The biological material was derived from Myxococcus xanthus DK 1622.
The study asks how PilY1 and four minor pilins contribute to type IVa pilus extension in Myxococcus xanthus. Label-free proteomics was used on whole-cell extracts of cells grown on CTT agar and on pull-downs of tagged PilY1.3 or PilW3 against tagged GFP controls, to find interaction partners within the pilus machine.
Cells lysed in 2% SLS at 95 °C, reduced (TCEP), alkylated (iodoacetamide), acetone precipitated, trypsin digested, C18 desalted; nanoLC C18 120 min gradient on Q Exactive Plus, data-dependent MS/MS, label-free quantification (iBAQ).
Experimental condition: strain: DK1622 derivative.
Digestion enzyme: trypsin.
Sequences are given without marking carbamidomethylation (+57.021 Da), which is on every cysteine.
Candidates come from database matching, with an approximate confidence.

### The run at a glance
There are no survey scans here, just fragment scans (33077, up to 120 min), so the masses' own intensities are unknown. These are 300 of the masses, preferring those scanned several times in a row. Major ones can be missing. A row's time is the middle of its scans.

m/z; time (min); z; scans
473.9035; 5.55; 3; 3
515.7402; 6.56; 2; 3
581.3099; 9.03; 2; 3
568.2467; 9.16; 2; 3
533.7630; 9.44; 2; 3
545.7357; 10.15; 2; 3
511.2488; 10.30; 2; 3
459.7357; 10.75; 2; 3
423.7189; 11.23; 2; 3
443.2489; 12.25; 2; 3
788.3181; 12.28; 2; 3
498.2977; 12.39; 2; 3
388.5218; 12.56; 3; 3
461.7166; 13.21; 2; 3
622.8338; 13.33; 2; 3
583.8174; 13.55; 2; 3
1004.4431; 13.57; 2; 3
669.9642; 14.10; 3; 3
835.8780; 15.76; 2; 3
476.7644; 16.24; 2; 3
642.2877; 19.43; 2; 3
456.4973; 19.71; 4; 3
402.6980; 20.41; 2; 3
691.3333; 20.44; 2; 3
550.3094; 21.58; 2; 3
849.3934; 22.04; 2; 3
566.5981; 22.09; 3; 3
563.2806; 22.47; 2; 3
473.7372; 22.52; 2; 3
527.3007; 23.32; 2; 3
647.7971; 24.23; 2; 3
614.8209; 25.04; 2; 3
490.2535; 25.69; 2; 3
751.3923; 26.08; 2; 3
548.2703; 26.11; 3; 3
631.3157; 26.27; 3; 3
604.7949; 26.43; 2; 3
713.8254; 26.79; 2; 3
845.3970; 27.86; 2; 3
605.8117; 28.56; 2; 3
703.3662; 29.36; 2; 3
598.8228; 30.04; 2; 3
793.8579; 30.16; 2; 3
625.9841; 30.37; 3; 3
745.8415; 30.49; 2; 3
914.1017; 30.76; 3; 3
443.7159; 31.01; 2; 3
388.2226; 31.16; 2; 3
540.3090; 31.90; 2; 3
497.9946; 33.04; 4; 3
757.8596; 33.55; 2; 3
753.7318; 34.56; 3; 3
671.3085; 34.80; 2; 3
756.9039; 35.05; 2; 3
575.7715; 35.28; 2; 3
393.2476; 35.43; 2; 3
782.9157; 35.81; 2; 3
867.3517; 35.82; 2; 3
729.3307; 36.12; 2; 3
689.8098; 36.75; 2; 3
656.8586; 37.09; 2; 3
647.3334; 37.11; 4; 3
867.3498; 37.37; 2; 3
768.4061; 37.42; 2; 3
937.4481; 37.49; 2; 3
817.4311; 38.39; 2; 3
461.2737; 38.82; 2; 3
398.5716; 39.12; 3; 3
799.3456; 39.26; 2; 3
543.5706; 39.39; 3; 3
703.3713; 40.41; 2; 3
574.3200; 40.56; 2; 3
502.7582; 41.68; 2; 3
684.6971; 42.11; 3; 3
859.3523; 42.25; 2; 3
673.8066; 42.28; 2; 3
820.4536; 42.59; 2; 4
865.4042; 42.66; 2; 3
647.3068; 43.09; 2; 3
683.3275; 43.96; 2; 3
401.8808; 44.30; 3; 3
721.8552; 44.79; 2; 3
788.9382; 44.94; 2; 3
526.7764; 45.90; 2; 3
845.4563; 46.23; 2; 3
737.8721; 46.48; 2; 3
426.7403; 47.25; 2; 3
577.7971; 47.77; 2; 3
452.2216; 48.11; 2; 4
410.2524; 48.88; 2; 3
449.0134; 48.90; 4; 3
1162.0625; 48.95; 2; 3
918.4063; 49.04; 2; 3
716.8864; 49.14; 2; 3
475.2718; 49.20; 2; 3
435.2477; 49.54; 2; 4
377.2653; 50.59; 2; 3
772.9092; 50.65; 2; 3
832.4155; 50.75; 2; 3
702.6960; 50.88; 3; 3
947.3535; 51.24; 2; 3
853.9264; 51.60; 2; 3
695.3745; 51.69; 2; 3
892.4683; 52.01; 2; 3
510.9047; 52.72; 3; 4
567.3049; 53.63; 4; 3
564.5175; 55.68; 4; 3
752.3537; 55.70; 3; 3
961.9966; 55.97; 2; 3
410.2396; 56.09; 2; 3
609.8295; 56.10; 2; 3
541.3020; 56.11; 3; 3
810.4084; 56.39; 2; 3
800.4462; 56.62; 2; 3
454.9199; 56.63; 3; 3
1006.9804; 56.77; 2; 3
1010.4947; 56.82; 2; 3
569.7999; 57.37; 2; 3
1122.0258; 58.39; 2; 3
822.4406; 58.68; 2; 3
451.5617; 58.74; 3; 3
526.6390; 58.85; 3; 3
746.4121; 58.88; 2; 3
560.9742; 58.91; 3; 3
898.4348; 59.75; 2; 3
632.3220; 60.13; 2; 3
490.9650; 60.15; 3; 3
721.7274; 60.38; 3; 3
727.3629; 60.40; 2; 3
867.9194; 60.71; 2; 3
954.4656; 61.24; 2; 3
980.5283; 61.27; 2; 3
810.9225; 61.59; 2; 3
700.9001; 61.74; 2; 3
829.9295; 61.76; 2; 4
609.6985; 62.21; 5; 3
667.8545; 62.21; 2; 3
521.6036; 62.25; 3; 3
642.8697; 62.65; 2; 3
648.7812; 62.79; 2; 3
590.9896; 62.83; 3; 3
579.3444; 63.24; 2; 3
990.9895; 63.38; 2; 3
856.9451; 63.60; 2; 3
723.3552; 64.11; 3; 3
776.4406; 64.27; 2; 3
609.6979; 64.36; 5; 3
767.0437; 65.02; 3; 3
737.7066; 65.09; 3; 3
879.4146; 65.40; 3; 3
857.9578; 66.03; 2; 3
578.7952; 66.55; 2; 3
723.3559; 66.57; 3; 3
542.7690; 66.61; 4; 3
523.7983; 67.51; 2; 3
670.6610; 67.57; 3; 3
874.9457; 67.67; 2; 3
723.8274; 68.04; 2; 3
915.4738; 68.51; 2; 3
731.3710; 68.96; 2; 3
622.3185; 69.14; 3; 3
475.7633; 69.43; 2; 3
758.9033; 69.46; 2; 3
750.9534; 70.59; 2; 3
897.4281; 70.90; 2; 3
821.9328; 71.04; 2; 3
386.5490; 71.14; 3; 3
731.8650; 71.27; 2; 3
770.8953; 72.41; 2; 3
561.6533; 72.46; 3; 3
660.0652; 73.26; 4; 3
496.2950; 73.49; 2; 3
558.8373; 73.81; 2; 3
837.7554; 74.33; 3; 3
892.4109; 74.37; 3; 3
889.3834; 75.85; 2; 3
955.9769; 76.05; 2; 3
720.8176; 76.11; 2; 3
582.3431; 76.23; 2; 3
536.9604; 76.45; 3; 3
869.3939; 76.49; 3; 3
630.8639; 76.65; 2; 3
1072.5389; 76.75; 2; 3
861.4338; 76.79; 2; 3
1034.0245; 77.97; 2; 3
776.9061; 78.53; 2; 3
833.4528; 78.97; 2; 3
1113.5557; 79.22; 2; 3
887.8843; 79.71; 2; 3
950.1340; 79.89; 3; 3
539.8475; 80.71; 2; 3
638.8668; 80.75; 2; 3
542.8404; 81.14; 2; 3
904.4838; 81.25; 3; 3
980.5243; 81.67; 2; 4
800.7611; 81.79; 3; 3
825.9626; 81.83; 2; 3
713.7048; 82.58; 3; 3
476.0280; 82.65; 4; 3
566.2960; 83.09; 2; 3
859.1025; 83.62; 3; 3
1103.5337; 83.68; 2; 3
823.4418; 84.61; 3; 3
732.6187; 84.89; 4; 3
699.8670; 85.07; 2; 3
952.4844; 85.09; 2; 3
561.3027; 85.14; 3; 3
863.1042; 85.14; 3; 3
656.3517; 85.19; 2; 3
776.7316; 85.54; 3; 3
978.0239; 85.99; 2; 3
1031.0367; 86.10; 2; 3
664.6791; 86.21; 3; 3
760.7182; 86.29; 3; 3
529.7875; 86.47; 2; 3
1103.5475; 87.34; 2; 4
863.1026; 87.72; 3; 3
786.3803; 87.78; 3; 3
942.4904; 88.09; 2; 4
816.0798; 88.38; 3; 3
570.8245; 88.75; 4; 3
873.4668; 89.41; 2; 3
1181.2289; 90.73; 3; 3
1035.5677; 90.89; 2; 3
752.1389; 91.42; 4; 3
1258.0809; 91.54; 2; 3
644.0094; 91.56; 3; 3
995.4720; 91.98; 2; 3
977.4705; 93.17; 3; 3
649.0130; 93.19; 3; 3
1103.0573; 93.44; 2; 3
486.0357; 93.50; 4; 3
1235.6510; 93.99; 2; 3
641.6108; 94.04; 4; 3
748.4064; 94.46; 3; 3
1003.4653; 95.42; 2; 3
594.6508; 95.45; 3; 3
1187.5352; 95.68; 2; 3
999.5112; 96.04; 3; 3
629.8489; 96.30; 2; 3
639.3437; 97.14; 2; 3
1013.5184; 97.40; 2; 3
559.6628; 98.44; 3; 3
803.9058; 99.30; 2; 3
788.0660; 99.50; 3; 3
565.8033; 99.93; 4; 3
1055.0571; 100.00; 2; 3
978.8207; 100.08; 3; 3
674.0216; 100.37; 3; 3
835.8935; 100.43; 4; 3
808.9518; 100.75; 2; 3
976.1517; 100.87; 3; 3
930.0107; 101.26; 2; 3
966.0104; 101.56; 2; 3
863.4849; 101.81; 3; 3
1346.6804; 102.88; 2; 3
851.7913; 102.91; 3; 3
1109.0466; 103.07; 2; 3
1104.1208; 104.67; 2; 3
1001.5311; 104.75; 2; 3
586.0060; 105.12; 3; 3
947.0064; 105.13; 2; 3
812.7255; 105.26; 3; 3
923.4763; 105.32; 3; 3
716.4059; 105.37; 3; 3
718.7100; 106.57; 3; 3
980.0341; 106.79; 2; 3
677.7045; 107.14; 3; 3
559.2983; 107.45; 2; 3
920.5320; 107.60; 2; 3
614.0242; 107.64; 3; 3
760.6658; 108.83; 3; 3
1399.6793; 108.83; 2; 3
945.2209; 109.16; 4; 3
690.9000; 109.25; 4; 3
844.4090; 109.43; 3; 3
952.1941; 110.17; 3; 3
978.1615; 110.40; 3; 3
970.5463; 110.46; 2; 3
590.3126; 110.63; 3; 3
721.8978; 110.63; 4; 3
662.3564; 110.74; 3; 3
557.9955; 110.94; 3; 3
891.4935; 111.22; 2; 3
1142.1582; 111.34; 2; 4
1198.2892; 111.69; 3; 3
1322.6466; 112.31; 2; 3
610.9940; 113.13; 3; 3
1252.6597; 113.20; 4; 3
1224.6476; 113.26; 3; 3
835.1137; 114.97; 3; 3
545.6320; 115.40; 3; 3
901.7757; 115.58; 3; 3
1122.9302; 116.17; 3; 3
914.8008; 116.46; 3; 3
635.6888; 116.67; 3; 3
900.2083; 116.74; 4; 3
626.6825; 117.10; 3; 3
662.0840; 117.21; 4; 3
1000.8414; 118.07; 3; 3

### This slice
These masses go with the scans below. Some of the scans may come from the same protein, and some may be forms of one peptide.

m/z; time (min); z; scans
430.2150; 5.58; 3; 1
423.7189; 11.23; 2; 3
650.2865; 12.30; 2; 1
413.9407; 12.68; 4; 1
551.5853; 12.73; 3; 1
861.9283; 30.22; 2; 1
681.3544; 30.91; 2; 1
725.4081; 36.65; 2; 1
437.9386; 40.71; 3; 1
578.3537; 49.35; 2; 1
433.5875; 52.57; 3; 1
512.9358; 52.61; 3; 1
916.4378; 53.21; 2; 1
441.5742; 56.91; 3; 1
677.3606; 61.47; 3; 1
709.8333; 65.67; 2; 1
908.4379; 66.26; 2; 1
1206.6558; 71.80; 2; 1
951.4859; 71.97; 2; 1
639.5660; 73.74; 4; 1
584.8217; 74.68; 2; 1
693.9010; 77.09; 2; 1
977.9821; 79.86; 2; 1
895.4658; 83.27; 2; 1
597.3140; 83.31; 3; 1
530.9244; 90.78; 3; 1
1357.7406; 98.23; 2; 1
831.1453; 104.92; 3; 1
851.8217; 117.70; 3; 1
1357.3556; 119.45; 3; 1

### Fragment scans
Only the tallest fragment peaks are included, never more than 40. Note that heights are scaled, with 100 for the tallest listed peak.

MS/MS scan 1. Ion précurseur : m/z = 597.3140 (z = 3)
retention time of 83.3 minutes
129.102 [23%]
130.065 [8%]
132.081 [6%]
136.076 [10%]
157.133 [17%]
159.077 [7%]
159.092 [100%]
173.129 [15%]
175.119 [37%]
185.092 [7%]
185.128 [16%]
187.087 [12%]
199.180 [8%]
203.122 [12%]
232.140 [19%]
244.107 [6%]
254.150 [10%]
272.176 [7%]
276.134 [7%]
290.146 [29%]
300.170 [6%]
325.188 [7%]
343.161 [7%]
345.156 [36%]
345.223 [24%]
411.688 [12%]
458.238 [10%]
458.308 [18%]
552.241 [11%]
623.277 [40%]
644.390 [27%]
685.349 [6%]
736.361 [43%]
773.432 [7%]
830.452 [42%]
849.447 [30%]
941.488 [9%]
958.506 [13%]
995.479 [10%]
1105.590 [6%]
Rank 1: LASAPSSAFQGEWLLGR
Assignment confidence: 99%
Fragment matches: a2 (157.13), int AS (159.08), W immonium (159.09), y1 (175.12), int PS (185.09), b2 (185.13), y2 (232.14), b3-H2O (254.15), int WL-CO (272.18), int FQ (276.13), int WL (300.17), b4-H2O (325.19), int SAPS (343.16), y3 (345.22), y4 (458.31), y5 (644.39), b8 (685.35), y6 (773.43), y7 (830.45), y8-NH3 (941.49), y8 (958.51), y9 (1105.59)

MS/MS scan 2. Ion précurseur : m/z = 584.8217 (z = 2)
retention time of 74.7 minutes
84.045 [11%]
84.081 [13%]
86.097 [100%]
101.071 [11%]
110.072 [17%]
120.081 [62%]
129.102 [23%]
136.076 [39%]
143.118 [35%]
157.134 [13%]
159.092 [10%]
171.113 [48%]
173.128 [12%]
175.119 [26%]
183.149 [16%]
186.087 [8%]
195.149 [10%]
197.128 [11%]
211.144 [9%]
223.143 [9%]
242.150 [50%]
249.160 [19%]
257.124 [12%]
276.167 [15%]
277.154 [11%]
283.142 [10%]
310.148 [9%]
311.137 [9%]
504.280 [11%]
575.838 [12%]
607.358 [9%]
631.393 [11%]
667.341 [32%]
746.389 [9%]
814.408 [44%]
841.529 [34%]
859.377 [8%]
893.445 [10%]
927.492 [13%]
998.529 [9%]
Rank 1: GLALFYVETR
Assignment confidence: 99%
Fragment matches: E-H2O immonium (84.05), L/I immonium (86.10), F immonium (120.08), Y immonium (136.08), a2 (143.12), b2 (171.11), y1 (175.12), b3 (242.15), y2 (276.17), int FY-CO (283.14), int FY (311.14), y4 (504.28), y5 (667.34), y6 (814.41), y7 (927.49), y8 (998.53)

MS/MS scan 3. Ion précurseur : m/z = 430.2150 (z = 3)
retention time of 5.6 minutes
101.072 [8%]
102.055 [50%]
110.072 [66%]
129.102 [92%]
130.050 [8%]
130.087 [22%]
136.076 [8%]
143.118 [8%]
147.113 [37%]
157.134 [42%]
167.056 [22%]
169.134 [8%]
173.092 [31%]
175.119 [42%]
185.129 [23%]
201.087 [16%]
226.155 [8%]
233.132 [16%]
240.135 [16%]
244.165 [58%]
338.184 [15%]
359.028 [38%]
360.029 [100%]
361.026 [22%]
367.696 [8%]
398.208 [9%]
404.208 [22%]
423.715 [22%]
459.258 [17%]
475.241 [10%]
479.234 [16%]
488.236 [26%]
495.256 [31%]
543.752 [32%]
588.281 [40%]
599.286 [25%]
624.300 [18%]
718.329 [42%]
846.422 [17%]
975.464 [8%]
Rank 1: IAEEKENHYR
Assignment confidence: 99%
Fragment matches: E immonium (102.06), H immonium (110.07), Y immonium (136.08), a2 (157.13), y1 (175.12), b2 (185.13), y2 (338.18), y6++ (423.72), y3 (475.24), y7-H2O++ (479.23), y7++ (488.24), y8-H2O++ (543.75), y9++ (588.28), y5 (718.33), y6 (846.42), y7 (975.46)

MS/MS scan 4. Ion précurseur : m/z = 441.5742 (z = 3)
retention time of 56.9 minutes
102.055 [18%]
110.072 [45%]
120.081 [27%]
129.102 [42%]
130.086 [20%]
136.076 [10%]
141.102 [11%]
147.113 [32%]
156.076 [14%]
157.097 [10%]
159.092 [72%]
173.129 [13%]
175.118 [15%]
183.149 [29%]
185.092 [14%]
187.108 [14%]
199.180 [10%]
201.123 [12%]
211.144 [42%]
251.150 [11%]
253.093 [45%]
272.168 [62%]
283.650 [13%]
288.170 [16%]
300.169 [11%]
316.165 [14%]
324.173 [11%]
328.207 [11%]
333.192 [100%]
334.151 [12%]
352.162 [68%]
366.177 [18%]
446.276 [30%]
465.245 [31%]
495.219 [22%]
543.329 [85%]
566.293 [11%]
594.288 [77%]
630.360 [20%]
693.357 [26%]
Rank 1: VDHIEVSPLWK
Assignment confidence: 99%
Fragment matches: E immonium (102.06), H immonium (110.07), y1-H2O (129.10), y1-NH3 (130.09), y1 (147.11), int SP-CO (157.10), W immonium (159.09), int PL-CO (183.15), int SP (185.09), a2 (187.11), int PL (211.14), int HI (251.15), int DH (253.09), y4++ (272.17), int LW (300.17), y2-NH3 (316.17), y2 (333.19), b3-H2O (334.15), b3 (352.16), int DHI (366.18), y3 (446.28), b4 (465.25), int DHIE (495.22), y4 (543.33), a5 (566.29), b5 (594.29), y5 (630.36), b6 (693.36)

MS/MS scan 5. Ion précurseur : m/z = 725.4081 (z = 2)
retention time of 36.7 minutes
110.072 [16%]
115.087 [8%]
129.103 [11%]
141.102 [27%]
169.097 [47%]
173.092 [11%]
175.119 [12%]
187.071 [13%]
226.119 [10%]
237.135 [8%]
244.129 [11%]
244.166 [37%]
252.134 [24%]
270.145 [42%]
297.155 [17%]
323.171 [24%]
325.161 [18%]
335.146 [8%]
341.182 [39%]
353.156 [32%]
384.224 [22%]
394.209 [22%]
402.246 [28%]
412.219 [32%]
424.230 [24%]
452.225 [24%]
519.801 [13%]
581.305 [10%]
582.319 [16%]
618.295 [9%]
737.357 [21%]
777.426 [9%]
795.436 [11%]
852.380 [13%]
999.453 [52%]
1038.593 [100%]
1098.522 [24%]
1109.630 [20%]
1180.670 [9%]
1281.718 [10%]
Rank 1: PATAAPAQQGVTLPK
Assignment confidence: 90%
Fragment matches: y1-H2O (129.10), a2 (141.10), b2 (169.10), int AT (173.09), int ATA-H2O (226.12), int ATA (244.13), y2 (244.17), b3-H2O (252.13), b3 (270.15), int PAQ (297.16), b4-H2O (323.17), b4 (341.18), a5 (384.22), b5-H2O (394.21), b5 (412.22), y10++ (519.80), int PAQQGV (581.31), y12-NH3++ (582.32), y10 (1038.59), y11 (1109.63), y12 (1180.67), y13 (1281.72)

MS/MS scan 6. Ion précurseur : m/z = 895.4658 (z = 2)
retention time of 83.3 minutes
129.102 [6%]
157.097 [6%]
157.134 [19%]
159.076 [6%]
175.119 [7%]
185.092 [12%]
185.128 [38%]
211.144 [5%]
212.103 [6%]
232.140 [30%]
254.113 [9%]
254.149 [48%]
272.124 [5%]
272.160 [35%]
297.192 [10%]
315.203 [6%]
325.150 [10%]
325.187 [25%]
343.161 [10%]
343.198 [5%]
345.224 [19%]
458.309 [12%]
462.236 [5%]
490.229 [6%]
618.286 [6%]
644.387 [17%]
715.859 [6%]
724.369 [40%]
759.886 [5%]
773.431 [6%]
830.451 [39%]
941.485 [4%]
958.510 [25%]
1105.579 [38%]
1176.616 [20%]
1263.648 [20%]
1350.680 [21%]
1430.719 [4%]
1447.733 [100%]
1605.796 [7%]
Same neutral mass as scan 1, in a different charge state and at about the same time. The peaks in common include scan 1's y2, y3, y4, y5, y6, y7, y8 and y9.
Rank 1: LASAPSSAFQGEWLLGR
Assignment confidence: 99%
Fragment matches: int PS-CO (157.10), a2 (157.13), int AS (159.08), y1 (175.12), int PS (185.09), b2 (185.13), y2 (232.14), int PSS-H2O (254.11), b3-H2O (254.15), int PSS (272.12), b3 (272.16), a4 (315.20), b4-H2O (325.19), int SAPS (343.16), b4 (343.20), y3 (345.22), y4 (458.31), int PSSAF (490.23), int PSSAFQ (618.29), y5 (644.39), y13-NH3++ (715.86), y13++ (724.37), y14++ (759.89), y6 (773.43), y7 (830.45), y8-NH3 (941.49), y8 (958.51), y9 (1105.58), y10 (1176.62), y11 (1263.65), y12 (1350.68), y13 (1447.73), y15 (1605.80)

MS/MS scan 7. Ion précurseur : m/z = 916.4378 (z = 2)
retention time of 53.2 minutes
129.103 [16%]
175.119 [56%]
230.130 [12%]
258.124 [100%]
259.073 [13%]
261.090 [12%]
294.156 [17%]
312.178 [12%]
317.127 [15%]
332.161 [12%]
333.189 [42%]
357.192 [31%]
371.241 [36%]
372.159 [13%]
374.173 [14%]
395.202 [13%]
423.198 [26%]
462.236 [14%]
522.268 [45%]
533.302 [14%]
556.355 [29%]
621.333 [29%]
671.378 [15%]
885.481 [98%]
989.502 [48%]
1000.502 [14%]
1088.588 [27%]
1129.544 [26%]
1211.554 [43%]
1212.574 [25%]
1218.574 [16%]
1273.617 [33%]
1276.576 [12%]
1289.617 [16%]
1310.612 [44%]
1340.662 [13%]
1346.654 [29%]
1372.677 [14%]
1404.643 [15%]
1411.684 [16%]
Rank 1: AWVAGAM(+15.99)EDPATLEAGAR
Assignment confidence: 90%
Fragment matches: y1 (175.12), a2 (230.13), b2 (258.12), b3 (357.19), y9 (885.48), y10 (1000.50), y11 (1129.54), y12 (1276.58), y14 (1404.64), y15-CH4SO (1411.68)

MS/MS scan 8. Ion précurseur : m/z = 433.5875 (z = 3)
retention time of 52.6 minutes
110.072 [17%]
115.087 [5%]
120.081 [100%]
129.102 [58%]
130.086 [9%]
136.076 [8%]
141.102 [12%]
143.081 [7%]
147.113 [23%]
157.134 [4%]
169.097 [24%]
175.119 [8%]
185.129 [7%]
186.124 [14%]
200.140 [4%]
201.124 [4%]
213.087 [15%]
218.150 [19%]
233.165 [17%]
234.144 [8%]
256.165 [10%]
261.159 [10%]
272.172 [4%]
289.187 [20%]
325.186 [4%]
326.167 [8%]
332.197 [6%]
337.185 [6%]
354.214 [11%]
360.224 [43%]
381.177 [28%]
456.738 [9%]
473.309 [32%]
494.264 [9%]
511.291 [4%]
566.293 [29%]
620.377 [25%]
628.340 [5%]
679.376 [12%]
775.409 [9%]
Rank 1: GKPAPDIFLAAAK
Assignment confidence: 99%
Fragment matches: int AA-CO (115.09), F immonium (120.08), y1-H2O (129.10), y1-NH3 (130.09), int AA (143.08), y1 (147.11), int LA-CO (157.13), b2-NH3 (169.10), int LA (185.13), b2 (186.12), y2-H2O (200.14), y2-NH3 (201.12), int PD (213.09), y2 (218.15), int IF-CO (233.17), int LAA (256.17), int IF (261.16), y3 (289.19), int FLA (332.20), b4-NH3 (337.19), b4 (354.21), y4 (360.22), int PAPD (381.18), y5 (473.31), int PAPDI (494.26), b6 (566.29), y6 (620.38), b7 (679.38)

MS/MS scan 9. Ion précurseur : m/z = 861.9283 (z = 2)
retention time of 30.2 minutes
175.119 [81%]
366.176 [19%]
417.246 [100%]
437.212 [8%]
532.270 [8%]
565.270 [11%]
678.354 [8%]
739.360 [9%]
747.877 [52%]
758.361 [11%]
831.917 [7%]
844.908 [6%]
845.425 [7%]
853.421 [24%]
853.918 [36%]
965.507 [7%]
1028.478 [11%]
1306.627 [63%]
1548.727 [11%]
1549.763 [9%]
Rank 1: VEHAQIMRPEDIER
Assignment confidence: 90%
Fragment matches: y1 (175.12), b3 (366.18), y3 (417.25), b4 (437.21), y4 (532.27), b5 (565.27), b6 (678.35), y12-NH3++ (739.36), y12++ (747.88), y6 (758.36), precursor-NH3++ (853.42), precursor-NH3++ isotope (853.92), b8 (965.51), y8-NH3 (1028.48), b11 (1306.63), b13 (1548.73)

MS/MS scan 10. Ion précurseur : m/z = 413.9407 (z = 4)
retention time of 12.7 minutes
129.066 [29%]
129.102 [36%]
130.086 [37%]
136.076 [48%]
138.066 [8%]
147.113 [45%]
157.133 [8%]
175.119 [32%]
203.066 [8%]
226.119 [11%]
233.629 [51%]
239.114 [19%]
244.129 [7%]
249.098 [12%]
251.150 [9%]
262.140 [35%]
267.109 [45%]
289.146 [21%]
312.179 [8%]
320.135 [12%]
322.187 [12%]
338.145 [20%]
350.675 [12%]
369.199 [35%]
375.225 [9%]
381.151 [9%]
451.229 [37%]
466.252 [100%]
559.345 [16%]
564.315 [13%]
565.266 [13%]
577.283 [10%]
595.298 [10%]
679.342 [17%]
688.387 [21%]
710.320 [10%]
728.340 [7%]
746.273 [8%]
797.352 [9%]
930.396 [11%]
Rank 1: GAALHQDYSDEPGHR
Assignment confidence: 99%
Fragment matches: b2 (129.07), Y immonium (136.08), y1 (175.12), int SD (203.07), y4++ (233.63), int LH (251.15), y5-H2O++ (289.15), y2 (312.18), int ALH (322.19), y3 (369.20), int HQD (381.15), y4 (466.25), y5-H2O (577.28), y5 (595.30), y6 (710.32), y7 (797.35)

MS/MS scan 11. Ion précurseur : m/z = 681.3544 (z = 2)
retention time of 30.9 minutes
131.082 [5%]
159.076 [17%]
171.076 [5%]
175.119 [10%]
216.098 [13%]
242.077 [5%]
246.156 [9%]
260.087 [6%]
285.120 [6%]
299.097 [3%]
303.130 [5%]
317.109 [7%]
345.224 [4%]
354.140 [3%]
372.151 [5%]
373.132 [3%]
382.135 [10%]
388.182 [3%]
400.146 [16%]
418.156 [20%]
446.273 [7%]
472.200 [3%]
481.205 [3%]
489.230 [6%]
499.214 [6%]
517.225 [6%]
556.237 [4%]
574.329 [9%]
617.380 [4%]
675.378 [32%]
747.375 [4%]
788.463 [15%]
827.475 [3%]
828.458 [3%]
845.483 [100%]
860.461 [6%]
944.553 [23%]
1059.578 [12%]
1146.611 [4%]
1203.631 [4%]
Rank 1: TGGSDVGLTQTVAR
Assignment confidence: 99%
Fragment matches: a2 (131.08), b2 (159.08), y1 (175.12), b3 (216.10), int GSD-H2O (242.08), y2 (246.16), int GSD (260.09), b4-H2O (285.12), b4 (303.13), int GGSD (317.11), y3 (345.22), b5-H2O (400.15), b5 (418.16), y4 (446.27), a6 (489.23), b6-H2O (499.21), b6 (517.23), b7-H2O (556.24), y5 (574.33), y6 (675.38), y7 (788.46), y8-H2O (827.48), y8-NH3 (828.46), y8 (845.48), y9 (944.55), y10 (1059.58), y11 (1146.61), y12 (1203.63)

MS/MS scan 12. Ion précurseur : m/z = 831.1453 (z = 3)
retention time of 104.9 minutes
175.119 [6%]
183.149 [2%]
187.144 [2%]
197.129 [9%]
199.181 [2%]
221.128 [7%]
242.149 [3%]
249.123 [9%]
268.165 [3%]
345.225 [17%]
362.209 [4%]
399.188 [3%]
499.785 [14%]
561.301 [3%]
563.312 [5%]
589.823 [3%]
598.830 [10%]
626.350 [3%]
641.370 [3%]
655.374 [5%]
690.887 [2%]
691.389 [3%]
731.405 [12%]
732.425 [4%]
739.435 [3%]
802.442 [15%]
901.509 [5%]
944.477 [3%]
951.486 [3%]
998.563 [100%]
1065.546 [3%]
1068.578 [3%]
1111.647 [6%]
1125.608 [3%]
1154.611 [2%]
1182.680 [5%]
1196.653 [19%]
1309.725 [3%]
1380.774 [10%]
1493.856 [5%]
Rank 1: KVPTAELTLDGALAIPVAGLTDGIR
Assignment confidence: 99%
Fragment matches: y1 (175.12), int VP (197.13), int GAL (242.15), int PVA (268.17), y3 (345.23), int PTAE (399.19), y10++ (499.79), y5 (561.30), b11++ (563.31), b12-H2O++ (589.82), b12++ (598.83), b6 (626.35), b13++ (655.37), b14++ (690.89), b14++ isotope (691.39), y7 (731.41), b7 (739.44), y8 (802.44), y9 (901.51), y10 (998.56), y11 (1111.65), b11 (1125.61), y12 (1182.68), b12 (1196.65), b13 (1309.73), b14 (1380.77), b15 (1493.86)

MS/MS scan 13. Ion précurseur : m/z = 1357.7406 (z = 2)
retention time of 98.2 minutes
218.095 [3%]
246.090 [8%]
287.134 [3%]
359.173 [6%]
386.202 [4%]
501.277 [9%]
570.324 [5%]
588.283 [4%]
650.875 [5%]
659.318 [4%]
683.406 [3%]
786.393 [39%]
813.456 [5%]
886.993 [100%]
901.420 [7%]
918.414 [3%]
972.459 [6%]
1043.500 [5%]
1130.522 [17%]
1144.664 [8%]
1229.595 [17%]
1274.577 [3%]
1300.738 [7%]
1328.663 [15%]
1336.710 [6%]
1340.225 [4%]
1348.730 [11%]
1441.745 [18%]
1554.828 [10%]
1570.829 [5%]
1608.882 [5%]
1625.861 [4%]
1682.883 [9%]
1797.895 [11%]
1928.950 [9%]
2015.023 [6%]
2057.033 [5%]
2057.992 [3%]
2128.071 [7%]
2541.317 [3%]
Rank 1: ASGAVLALGSDFPVERPNVLAGLYAAR
Assignment confidence: 90%
Fragment matches: b4 (287.13), b5 (386.20), b7 (570.32), b8 (683.41), y15++ (813.46), y16++ (886.99), y12 (1300.74), precursor-H2O++ (1348.73), b16 (1570.83), y15-NH3 (1608.88), y19-NH3 (2015.02)

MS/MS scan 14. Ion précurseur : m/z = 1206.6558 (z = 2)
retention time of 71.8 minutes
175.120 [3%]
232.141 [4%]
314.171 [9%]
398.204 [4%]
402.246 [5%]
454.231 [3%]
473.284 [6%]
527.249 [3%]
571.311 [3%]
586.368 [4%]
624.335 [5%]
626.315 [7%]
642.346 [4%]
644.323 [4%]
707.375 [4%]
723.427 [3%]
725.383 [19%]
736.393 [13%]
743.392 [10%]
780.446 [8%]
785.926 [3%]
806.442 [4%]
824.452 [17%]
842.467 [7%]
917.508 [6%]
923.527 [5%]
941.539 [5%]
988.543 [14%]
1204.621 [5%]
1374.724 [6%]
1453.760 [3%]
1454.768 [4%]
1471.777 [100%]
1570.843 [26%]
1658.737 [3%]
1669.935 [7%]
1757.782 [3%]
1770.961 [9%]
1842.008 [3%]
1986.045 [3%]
Rank 1: VVDLGSATVVPGLTDAHGHLAGLGR
Assignment confidence: 99%
Fragment matches: y1 (175.12), y2 (232.14), b3 (314.17), y4 (402.25), y5 (473.28), b6 (571.31), y6 (586.37), b7-H2O (624.34), b7 (642.35), y7 (723.43), b8-H2O (725.38), y15++ (736.39), b8 (743.39), y8 (780.45), y16++ (785.93), b9-H2O (824.45), b9 (842.47), y9 (917.51), b10-H2O (923.53), b10 (941.54), y10 (988.54), y12 (1204.62), y14 (1374.72), y15-H2O (1453.76), y15-H2O isotope (1454.77), y15 (1471.78), y16 (1570.84), y18 (1770.96), y19 (1842.01), y21 (1986.05)

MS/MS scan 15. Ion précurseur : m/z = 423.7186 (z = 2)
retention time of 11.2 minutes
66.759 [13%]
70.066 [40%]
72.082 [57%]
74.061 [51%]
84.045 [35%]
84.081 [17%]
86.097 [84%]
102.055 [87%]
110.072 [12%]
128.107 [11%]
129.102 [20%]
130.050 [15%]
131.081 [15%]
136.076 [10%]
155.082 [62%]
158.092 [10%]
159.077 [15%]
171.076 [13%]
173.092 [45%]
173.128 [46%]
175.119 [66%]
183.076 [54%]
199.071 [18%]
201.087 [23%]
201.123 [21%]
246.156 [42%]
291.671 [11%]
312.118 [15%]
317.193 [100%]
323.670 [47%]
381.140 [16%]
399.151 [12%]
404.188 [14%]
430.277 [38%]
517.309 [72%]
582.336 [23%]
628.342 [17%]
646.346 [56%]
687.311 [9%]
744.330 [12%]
Rank 1: EAESLAAR
Assignment confidence: 99%
Fragment matches: E-H2O immonium (84.05), L/I immonium (86.10), a1 (102.06), y1-NH3 (158.09), a2 (173.09), int SL-CO (173.13), y1 (175.12), b2-H2O (183.08), b2 (201.09), int SL (201.12), y2 (246.16), b3-H2O (312.12), y3 (317.19), b4-H2O (399.15), y4 (430.28), y5 (517.31), y6-H2O (628.34), y6 (646.35)

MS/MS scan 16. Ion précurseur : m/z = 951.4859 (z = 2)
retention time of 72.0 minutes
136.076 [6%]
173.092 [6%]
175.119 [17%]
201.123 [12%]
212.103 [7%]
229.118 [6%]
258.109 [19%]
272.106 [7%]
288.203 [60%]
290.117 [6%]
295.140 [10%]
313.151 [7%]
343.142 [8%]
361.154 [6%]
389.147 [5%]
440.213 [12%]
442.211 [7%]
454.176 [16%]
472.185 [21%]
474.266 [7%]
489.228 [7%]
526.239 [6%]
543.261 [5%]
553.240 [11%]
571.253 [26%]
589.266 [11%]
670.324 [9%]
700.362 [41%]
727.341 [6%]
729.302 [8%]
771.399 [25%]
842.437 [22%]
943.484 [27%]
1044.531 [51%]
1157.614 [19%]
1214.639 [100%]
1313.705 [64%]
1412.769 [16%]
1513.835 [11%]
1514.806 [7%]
Rank 1: EAGMTVVGLTTAAPEADLR
Assignment confidence: 99%
Fragment matches: a2 (173.09), y1 (175.12), int TV (201.12), int DL (229.12), b3 (258.11), int GMT-H2O (272.11), y2 (288.20), int GMT (290.12), a4 (361.15), b4 (389.15), b5-H2O (472.19), y4 (474.27), b6-H2O (571.25), b6 (589.27), b7-H2O (670.32), y6 (700.36), b8-H2O (727.34), y7 (771.40), y8 (842.44), y9 (943.48), y10 (1044.53), y11 (1157.61), y12 (1214.64), y13 (1313.71), y14 (1412.77), y15 (1513.84)

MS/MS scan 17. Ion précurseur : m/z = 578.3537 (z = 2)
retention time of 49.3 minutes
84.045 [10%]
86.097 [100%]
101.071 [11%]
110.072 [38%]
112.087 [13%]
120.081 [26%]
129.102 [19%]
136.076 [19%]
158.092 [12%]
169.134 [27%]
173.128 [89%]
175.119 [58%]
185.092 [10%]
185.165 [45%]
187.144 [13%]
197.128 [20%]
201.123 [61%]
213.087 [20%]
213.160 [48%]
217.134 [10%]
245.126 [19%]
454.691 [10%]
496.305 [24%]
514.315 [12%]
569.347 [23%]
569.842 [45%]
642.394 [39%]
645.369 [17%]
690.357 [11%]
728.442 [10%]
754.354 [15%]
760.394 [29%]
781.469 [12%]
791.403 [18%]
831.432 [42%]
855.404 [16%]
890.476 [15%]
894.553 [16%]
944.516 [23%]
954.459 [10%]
Rank 1: FPLRPVALSR
Assignment confidence: 99%
Fragment matches: L/I immonium (86.10), R-NH3 immonium (112.09), F immonium (120.08), y1-NH3 (158.09), y1 (175.12), a2 (217.13), b2 (245.13), b4-H2O (496.31), b4 (514.32), precursor-H2O++ (569.35), precursor-NH3++ (569.84), y6 (642.39), b7 (781.47), b8 (894.55)

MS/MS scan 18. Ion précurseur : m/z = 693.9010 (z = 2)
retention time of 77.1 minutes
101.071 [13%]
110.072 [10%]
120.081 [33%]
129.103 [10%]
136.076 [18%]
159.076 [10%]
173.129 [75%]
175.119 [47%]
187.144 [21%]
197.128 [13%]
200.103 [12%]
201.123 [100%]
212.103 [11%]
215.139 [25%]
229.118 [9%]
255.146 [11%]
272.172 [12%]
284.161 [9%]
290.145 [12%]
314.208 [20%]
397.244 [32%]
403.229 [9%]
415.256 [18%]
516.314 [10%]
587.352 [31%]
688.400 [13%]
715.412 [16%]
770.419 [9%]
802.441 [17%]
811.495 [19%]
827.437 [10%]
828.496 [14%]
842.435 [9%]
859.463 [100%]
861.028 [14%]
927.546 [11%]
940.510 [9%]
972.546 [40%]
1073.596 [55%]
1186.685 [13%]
Rank 1: SLLTLGNTALIDR
Assignment confidence: 99%
Fragment matches: a2 (173.13), y1 (175.12), int LT-CO (187.14), int LT-H2O (197.13), b2 (201.12), int LT (215.14), int ID (229.12), y2 (290.15), b3 (314.21), b4-H2O (397.24), y3 (403.23), b4 (415.26), y4 (516.31), y5 (587.35), y6 (688.40), y7 (802.44), y8-NH3 (842.44), y8 (859.46), y9 (972.55), y10 (1073.60), y11 (1186.69)

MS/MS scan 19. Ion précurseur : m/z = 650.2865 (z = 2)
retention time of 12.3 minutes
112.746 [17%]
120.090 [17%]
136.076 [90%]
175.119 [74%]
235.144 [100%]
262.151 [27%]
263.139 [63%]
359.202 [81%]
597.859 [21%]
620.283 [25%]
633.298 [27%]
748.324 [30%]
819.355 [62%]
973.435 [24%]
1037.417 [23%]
Rank 1: VYAM(+15.99)ADGQTGDR
Assignment confidence: 90%
Fragment matches: Y immonium (136.08), y1 (175.12), a2 (235.14), b2 (263.14), y6 (633.30), y7 (748.32), y8 (819.36), y10-CH4SO (973.44)

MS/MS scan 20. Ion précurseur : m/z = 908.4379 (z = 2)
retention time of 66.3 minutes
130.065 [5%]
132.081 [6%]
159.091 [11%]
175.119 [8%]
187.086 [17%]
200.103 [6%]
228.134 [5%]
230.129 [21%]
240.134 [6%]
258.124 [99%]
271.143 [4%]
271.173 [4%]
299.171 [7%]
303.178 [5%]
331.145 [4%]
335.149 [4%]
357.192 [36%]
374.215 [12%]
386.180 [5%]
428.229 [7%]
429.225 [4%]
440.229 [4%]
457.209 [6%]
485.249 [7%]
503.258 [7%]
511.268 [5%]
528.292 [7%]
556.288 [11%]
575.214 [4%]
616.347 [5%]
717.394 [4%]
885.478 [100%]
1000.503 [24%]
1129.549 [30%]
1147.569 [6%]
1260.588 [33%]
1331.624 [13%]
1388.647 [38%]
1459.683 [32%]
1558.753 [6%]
Relative to scan 7, this peptide measures about 16.00 Da lighter. Shared peaks include that scan's b2, b3, y1, y9, y10 and y11. Moved by the same mass: scan 7's y12 to 1260.59, y14 to 1388.65.
Rank 1: AWVAGAMEDPATLEAGAR
Assignment confidence: 99%
Fragment matches: W immonium (159.09), y1 (175.12), int AGA (200.10), int VAG (228.13), a2 (230.13), b2 (258.12), int VAGA (299.17), y3 (303.18), int AGAM (331.15), b3 (357.19), y4 (374.22), b4 (428.23), b5 (485.25), y5 (503.26), a6 (528.29), b6 (556.29), y6 (616.35), y7 (717.39), y9 (885.48), y10 (1000.50), y11 (1129.55), y12 (1260.59), y13 (1331.62), y14 (1388.65), y15 (1459.68), y16 (1558.75)

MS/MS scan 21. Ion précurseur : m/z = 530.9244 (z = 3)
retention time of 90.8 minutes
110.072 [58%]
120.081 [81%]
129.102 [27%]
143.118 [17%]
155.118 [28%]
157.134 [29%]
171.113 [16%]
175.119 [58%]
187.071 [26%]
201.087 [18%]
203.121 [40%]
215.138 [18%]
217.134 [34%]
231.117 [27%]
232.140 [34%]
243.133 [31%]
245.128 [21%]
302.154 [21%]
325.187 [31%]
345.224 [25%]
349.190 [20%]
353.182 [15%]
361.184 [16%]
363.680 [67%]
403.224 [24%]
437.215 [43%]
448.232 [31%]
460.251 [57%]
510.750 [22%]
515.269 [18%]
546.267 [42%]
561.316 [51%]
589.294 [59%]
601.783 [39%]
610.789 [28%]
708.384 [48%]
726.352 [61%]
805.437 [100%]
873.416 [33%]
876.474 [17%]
Rank 1: EGALEAFFHEVEGR
Assignment confidence: 99%
Fragment matches: H immonium (110.07), F immonium (120.08), y1 (175.12), b2 (187.07), int EA (201.09), int LE-CO (215.14), y2 (232.14), int LE (243.13), b4-H2O (353.18), y3 (361.18), y6++ (363.68), y7++ (437.22), y4 (460.25), y8++ (510.75), y9++ (546.27), y5 (589.29), y10-H2O++ (601.78), y10++ (610.79), y6 (726.35), y7 (873.42)
Apparently also in the isolation window: VMAVNVTAPFLLCR, charge 3, m/z 530.96; its peaks: b2 (231.12), b3 (302.15), y3 (448.23), y4 (561.32), y5 (708.38), y6 (805.44), y7 (876.47)

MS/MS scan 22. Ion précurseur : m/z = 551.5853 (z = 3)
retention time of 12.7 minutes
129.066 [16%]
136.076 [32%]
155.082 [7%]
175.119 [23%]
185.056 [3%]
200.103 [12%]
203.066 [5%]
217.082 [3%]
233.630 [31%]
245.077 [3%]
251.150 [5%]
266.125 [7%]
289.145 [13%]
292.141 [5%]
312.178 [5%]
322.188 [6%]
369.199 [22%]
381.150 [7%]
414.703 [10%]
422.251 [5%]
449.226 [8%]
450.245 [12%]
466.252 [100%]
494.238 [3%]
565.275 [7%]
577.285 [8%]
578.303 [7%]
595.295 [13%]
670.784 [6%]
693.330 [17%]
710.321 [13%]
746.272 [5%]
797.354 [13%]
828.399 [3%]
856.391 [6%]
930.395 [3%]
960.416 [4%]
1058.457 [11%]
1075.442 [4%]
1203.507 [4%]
Same neutral mass as scan 10, in a different charge state and at about the same time. Shared peaks include scan 10's y1, y2, y3, y4, y4++, y5, y6 and y7.
Rank 1: GAALHQDYSDEPGHR
Assignment confidence: 99%
Fragment matches: b2 (129.07), Y immonium (136.08), int PG (155.08), y1 (175.12), int SD-H2O (185.06), b3 (200.10), int SD (203.07), int DE-CO (217.08), y4++ (233.63), int DE (245.08), int LH (251.15), int HQ (266.13), y5-H2O++ (289.15), int PGH (292.14), y2 (312.18), int ALH (322.19), y3 (369.20), int HQD (381.15), a5 (422.25), y4-NH3 (449.23), b5 (450.25), y4 (466.25), int LHQD (494.24), y5-H2O (577.29), b6 (578.30), y5 (595.30), y11++ (670.78), b7 (693.33), y6 (710.32), y7 (797.35), a8 (828.40), b8 (856.39), y8 (960.42), b10 (1058.46), y9 (1075.44), y10 (1203.51)

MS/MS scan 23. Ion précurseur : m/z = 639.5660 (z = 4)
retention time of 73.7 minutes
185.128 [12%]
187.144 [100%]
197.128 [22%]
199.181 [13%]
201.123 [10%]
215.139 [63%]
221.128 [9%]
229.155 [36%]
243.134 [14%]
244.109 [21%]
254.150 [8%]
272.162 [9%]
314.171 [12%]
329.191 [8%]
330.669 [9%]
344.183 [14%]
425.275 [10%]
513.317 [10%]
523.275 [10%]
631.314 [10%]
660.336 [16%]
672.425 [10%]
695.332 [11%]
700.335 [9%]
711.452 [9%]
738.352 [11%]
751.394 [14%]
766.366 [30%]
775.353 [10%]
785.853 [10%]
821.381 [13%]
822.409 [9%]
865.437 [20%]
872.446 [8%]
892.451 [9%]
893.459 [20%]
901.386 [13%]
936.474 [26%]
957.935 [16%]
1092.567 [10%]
Rank 1: TLELALLCAHAQWCLDHGHGPR
Assignment confidence: 99%
Fragment matches: int LA (185.13), a2 (187.14), b2-H2O (197.13), b2 (215.14), int LE (243.13), int ELA (314.17), y3 (329.19), y6++ (330.67), b3 (344.18), y5 (523.28), y6 (660.34), y18+++ (700.34), y7 (775.35), y13++ (785.85), y14++ (821.38), y15++ (901.39), y16++ (957.94)

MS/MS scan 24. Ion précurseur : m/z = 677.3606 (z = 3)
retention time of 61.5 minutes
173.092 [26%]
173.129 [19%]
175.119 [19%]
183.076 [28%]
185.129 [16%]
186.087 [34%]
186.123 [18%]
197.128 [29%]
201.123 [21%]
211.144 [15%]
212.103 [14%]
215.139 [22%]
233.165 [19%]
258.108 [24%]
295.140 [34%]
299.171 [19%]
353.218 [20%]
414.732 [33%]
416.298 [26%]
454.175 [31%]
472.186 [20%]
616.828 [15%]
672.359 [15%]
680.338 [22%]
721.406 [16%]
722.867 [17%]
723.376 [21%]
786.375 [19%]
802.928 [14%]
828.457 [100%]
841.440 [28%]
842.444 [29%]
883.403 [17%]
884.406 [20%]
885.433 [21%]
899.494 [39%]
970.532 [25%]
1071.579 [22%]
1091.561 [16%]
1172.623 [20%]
Compared with scan 16, the neutral mass is about 128.10 Da heavier. Recurring here: that scan's b3. Shifted by that mass: that scan's y2 to 416.30 (y3 here), y6 to 828.46 (y7 here), y7 to 899.49 (y8 here), y8 to 970.53 (y9 here), y9 to 1071.58 (y10 here).
Rank 1: EAGMTVVGLTTAAPEADLRK
Assignment confidence: 90%
Fragment matches: a2 (173.09), b2-H2O (183.08), b3 (258.11), y7++ (414.73), y3 (416.30), b5-H2O (472.19), y14++ (721.41), y7 (828.46), y8 (899.49), y9 (970.53), y10 (1071.58), y11 (1172.62)

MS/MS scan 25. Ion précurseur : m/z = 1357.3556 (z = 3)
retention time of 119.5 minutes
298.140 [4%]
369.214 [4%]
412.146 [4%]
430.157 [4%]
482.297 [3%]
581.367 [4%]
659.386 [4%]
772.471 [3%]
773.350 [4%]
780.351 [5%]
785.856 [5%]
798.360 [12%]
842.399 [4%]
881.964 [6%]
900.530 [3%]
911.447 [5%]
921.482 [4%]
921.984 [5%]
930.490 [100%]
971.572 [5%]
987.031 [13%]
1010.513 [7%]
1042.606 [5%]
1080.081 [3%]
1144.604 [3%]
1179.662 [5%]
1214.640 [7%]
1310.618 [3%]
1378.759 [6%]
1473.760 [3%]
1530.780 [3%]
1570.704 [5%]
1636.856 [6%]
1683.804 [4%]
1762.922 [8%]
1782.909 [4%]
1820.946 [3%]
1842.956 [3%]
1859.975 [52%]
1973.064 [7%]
Rank 1: GEGGEPTGILVDNAMELVESVLPPATDAQHAAQLTAALQR
Assignment confidence: 90%
Fragment matches: int PTGI (369.21), b5-H2O (412.15), b5 (430.16), int PTGIL (482.30), int PTGILV (581.37), y6 (659.39), y7 (772.47), b9-H2O (780.35), b9 (798.36), y17++ (881.96), y8 (900.53), b10 (911.45), y18-H2O++ (921.48), y18-NH3++ (921.98), y18++ (930.49), y9 (971.57), y19++ (987.03), b11 (1010.51), y10 (1042.61), y21++ (1080.08), y22++ (1144.60), y11 (1179.66), b14 (1310.62), y13 (1378.76), y29++ (1530.78), b16 (1570.70), y31++ (1636.86), b17 (1683.80), y17 (1762.92), y35++ (1820.95), y18-NH3 (1842.96), y18 (1859.98), y19 (1973.06)

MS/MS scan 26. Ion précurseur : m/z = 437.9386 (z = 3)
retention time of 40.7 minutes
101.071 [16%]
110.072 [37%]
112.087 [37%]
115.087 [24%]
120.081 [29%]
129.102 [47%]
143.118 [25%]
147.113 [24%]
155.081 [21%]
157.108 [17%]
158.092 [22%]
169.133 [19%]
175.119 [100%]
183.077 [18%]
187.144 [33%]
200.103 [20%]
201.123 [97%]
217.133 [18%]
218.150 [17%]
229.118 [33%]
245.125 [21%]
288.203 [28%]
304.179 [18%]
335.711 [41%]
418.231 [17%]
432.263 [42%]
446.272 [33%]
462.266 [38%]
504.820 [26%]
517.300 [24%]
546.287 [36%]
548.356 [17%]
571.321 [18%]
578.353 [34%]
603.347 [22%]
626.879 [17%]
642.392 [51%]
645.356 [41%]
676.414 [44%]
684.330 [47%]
Rank 1: RFPLRPVALSR
Assignment confidence: 99%
Fragment matches: R-NH3 immonium (112.09), F immonium (120.08), y1-H2O (157.11), y1-NH3 (158.09), y1 (175.12), y2-NH3 (245.13), b2 (304.18), b5++ (335.71), precursor-NH3+++ (432.26), y4 (446.27), y9++ (504.82), y10++ (578.35), y6 (642.39)

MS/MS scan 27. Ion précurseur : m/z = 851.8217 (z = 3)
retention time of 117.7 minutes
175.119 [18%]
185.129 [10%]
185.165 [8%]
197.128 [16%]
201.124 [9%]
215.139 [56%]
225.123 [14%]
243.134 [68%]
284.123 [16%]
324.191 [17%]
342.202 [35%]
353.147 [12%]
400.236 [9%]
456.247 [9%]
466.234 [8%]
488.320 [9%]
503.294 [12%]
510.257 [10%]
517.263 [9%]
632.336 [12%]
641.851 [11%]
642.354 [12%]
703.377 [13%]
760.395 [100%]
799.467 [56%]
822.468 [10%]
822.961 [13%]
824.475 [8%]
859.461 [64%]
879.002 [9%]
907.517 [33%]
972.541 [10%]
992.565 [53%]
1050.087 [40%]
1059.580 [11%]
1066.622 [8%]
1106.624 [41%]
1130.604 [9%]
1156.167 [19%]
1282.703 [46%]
Rank 1: ELVLDGLGIRPLFASIVGAEQVTR
Assignment confidence: 65%
Other contenders: ELVLDGLGLRPLFASIVGAEQVTR (30%)
These differ only by I and L, which have the same mass.
Fragment matches for the first candidate: y1 (175.12), int SI (201.12), a2 (215.14), b2-H2O (225.12), b2 (243.13), b3-H2O (324.19), b3 (342.20), y4 (503.29), y5 (632.34), y6 (703.38), y7 (760.40), y15++ (822.47), y8 (859.46), y16++ (879.00), y17++ (907.52), y9 (972.54), y19++ (992.57), y20++ (1050.09), y10 (1059.58), b10 (1066.62), y21++ (1106.62), y11 (1130.60), y22++ (1156.17)

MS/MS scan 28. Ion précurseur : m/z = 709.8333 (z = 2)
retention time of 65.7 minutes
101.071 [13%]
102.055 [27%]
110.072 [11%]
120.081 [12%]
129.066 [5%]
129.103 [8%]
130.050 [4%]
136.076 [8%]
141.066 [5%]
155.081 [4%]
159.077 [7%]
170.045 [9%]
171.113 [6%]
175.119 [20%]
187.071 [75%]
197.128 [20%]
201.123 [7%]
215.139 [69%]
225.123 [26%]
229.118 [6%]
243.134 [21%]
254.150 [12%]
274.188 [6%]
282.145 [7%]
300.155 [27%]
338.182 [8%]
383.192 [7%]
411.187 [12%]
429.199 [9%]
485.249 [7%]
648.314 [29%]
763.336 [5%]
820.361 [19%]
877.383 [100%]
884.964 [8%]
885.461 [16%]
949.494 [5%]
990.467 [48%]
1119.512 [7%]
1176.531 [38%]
Rank 1: ELGELGGDYFYR
Assignment confidence: 99%
Fragment matches: a1 (102.06), F immonium (120.08), Y immonium (136.08), int GE-CO (159.08), int LG (171.11), y1 (175.12), int GE (187.07), a2 (215.14), b2-H2O (225.12), b2 (243.13), b3-H2O (282.15), b3 (300.16), y2 (338.18), b4-H2O (411.19), b4 (429.20), y3 (485.25), y4 (648.31), y5 (763.34), y6 (820.36), y7 (877.38), y8 (990.47), y9 (1119.51), y10 (1176.53)

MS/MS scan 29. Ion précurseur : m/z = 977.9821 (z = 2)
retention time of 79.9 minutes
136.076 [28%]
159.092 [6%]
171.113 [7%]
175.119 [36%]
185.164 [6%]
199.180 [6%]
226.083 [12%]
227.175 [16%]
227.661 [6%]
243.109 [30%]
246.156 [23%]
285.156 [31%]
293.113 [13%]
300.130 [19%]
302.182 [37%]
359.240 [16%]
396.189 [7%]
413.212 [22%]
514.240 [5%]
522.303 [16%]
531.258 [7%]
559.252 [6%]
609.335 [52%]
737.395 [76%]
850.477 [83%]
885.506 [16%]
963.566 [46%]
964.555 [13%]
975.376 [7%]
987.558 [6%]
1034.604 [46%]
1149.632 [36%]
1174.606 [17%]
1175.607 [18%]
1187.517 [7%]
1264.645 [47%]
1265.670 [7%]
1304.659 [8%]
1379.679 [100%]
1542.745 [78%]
Rank 1: LGNQYDDDALLQSYLAR
Assignment confidence: 99%
Fragment matches: Y immonium (136.08), b2 (171.11), y1 (175.12), int LL-CO (199.18), int LL (227.18), int NQ (243.11), y2 (246.16), b3 (285.16), int GNQ (300.13), y3 (359.24), b4-NH3 (396.19), b4 (413.21), y4 (522.30), b5-NH3 (559.25), y5 (609.34), y6 (737.40), y7 (850.48), y8 (963.57), b9-NH3 (975.38), y9 (1034.60), y10 (1149.63), y11 (1264.65), y12 (1379.68), y13 (1542.75)

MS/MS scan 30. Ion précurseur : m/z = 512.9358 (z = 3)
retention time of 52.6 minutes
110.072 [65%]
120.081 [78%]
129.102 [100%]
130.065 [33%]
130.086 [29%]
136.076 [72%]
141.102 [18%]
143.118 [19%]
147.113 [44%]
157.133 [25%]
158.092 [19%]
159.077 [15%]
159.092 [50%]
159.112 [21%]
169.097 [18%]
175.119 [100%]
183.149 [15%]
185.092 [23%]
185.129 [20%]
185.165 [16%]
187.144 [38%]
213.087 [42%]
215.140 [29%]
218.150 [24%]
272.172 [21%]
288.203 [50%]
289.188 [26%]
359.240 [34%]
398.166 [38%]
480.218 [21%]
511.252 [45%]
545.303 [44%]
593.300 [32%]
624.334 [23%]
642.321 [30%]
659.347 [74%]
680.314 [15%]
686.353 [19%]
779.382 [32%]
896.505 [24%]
Rank 1: VDGHALWVNGEALR
Assignment confidence: 99%
Fragment matches: H immonium (110.07), y1-NH3 (158.09), W immonium (159.09), y1 (175.12), y2 (288.20), y3 (359.24), b5 (480.22), y5 (545.30), b6 (593.30), y11-H2O++ (624.33), y6-NH3 (642.32), y6 (659.35), b7 (779.38)

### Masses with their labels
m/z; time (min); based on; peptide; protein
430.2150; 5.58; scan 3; IAEEKENHYR; Beta-phosphoglucomutase (Q1D8V9)
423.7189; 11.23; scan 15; EAESLAAR; Acyl-CoA dehydrogenase (Q1D5B5)
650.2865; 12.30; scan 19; VYAM(+15.99)ADGQTGDR; Lipoprotein (Q1DEJ6)
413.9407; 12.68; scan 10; GAALHQDYSDEPGHR; Lipoprotein (Q1DEJ6)
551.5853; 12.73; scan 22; GAALHQDYSDEPGHR; Lipoprotein (Q1DEJ6)
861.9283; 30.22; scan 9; VEHAQIMRPEDIER; Lipoprotein (Q1DEJ6)
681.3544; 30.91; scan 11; TGGSDVGLTQTVAR; Acyl-CoA dehydrogenase (Q1D5B5)
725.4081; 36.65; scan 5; PATAAPAQQGVTLPK; -
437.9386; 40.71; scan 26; RFPLRPVALSR; Lipoprotein (Q1DEJ6)
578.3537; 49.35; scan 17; FPLRPVALSR; Lipoprotein (Q1DEJ6)
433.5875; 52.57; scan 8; GKPAPDIFLAAAK; Beta-phosphoglucomutase (Q1D8V9)
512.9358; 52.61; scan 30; VDGHALWVNGEALR; Lipoprotein (Q1DEJ6)
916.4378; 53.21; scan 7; AWVAGAM(+15.99)EDPATLEAGAR; Acyl-CoA dehydrogenase (Q1D5B5)
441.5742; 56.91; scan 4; VDHIEVSPLWK; Acyl-CoA dehydrogenase (Q1D5B5)
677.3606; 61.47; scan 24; EAGMTVVGLTTAAPEADLRK; Beta-phosphoglucomutase (Q1D8V9)
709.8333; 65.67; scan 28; ELGELGGDYFYR; Acyl-CoA dehydrogenase (Q1D5B5)
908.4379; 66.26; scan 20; AWVAGAMEDPATLEAGAR; Acyl-CoA dehydrogenase (Q1D5B5)
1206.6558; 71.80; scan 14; VVDLGSATVVPGLTDAHGHLAGLGR; Lipoprotein (Q1DEJ6)
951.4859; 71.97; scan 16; EAGMTVVGLTTAAPEADLR; Beta-phosphoglucomutase (Q1D8V9)
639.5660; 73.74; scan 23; TLELALLCAHAQWCLDHGHGPR; Acyl-CoA dehydrogenase (Q1D5B5)
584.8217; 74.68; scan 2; GLALFYVETR; Acyl-CoA dehydrogenase (Q1D5B5)
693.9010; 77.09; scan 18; SLLTLGNTALIDR; Acyl-CoA dehydrogenase (Q1D5B5)
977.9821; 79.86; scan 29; LGNQYDDDALLQSYLAR; Acyl-CoA dehydrogenase (Q1D5B5)
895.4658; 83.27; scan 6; LASAPSSAFQGEWLLGR; Lipoprotein (Q1DEJ6)
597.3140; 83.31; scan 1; LASAPSSAFQGEWLLGR; Lipoprotein (Q1DEJ6)
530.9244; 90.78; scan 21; EGALEAFFHEVEGR; Acyl-CoA dehydrogenase (Q1D5B5)
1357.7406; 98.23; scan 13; ASGAVLALGSDFPVERPNVLAGLYAAR; Lipoprotein (Q1DEJ6)
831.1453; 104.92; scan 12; KVPTAELTLDGALAIPVAGLTDGIR; Acyl-CoA dehydrogenase (Q1D5B5)
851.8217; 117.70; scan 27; ELVLDGLGIRPLFASIVGAEQVTR (I or L uncertain); Beta-phosphoglucomutase (Q1D8V9)
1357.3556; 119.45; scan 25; GEGGEPTGILVDNAMELVESVLPPATDAQHAAQLTAALQR; Lipoprotein (Q1DEJ6)

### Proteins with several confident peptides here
- Scans 1, 6, 9, 10, 13, 14, 17, 19, 22, 25, 26 and 30: 10 peptides of Lipoprotein (MXAN_0659, Q1DEJ6). These scans cover residues 118-142, 162-178, 199-223, 242-281, 316-327, 358-372, 430-443 and 485-511 of its 600 residues.
- Scans 2, 4, 7, 11, 12, 15, 18, 20, 21, 23, 28 and 29: 11 peptides of Acyl-CoA dehydrogenase (MXAN_3978, Q1D5B5). These scans cover residues 10-26, 42-53, 75-93, 140-152, 176-189, 227-236, 258-282, 439-452, 477-494 and 503-524 of its 553 residues.
- Scans 3, 8, 16, 24 and 27: 5 peptides of Beta-phosphoglucomutase (MXAN_2697, Q1D8V9). These scans cover residues 75-84, 123-159 and 183-202 of its 229 residues.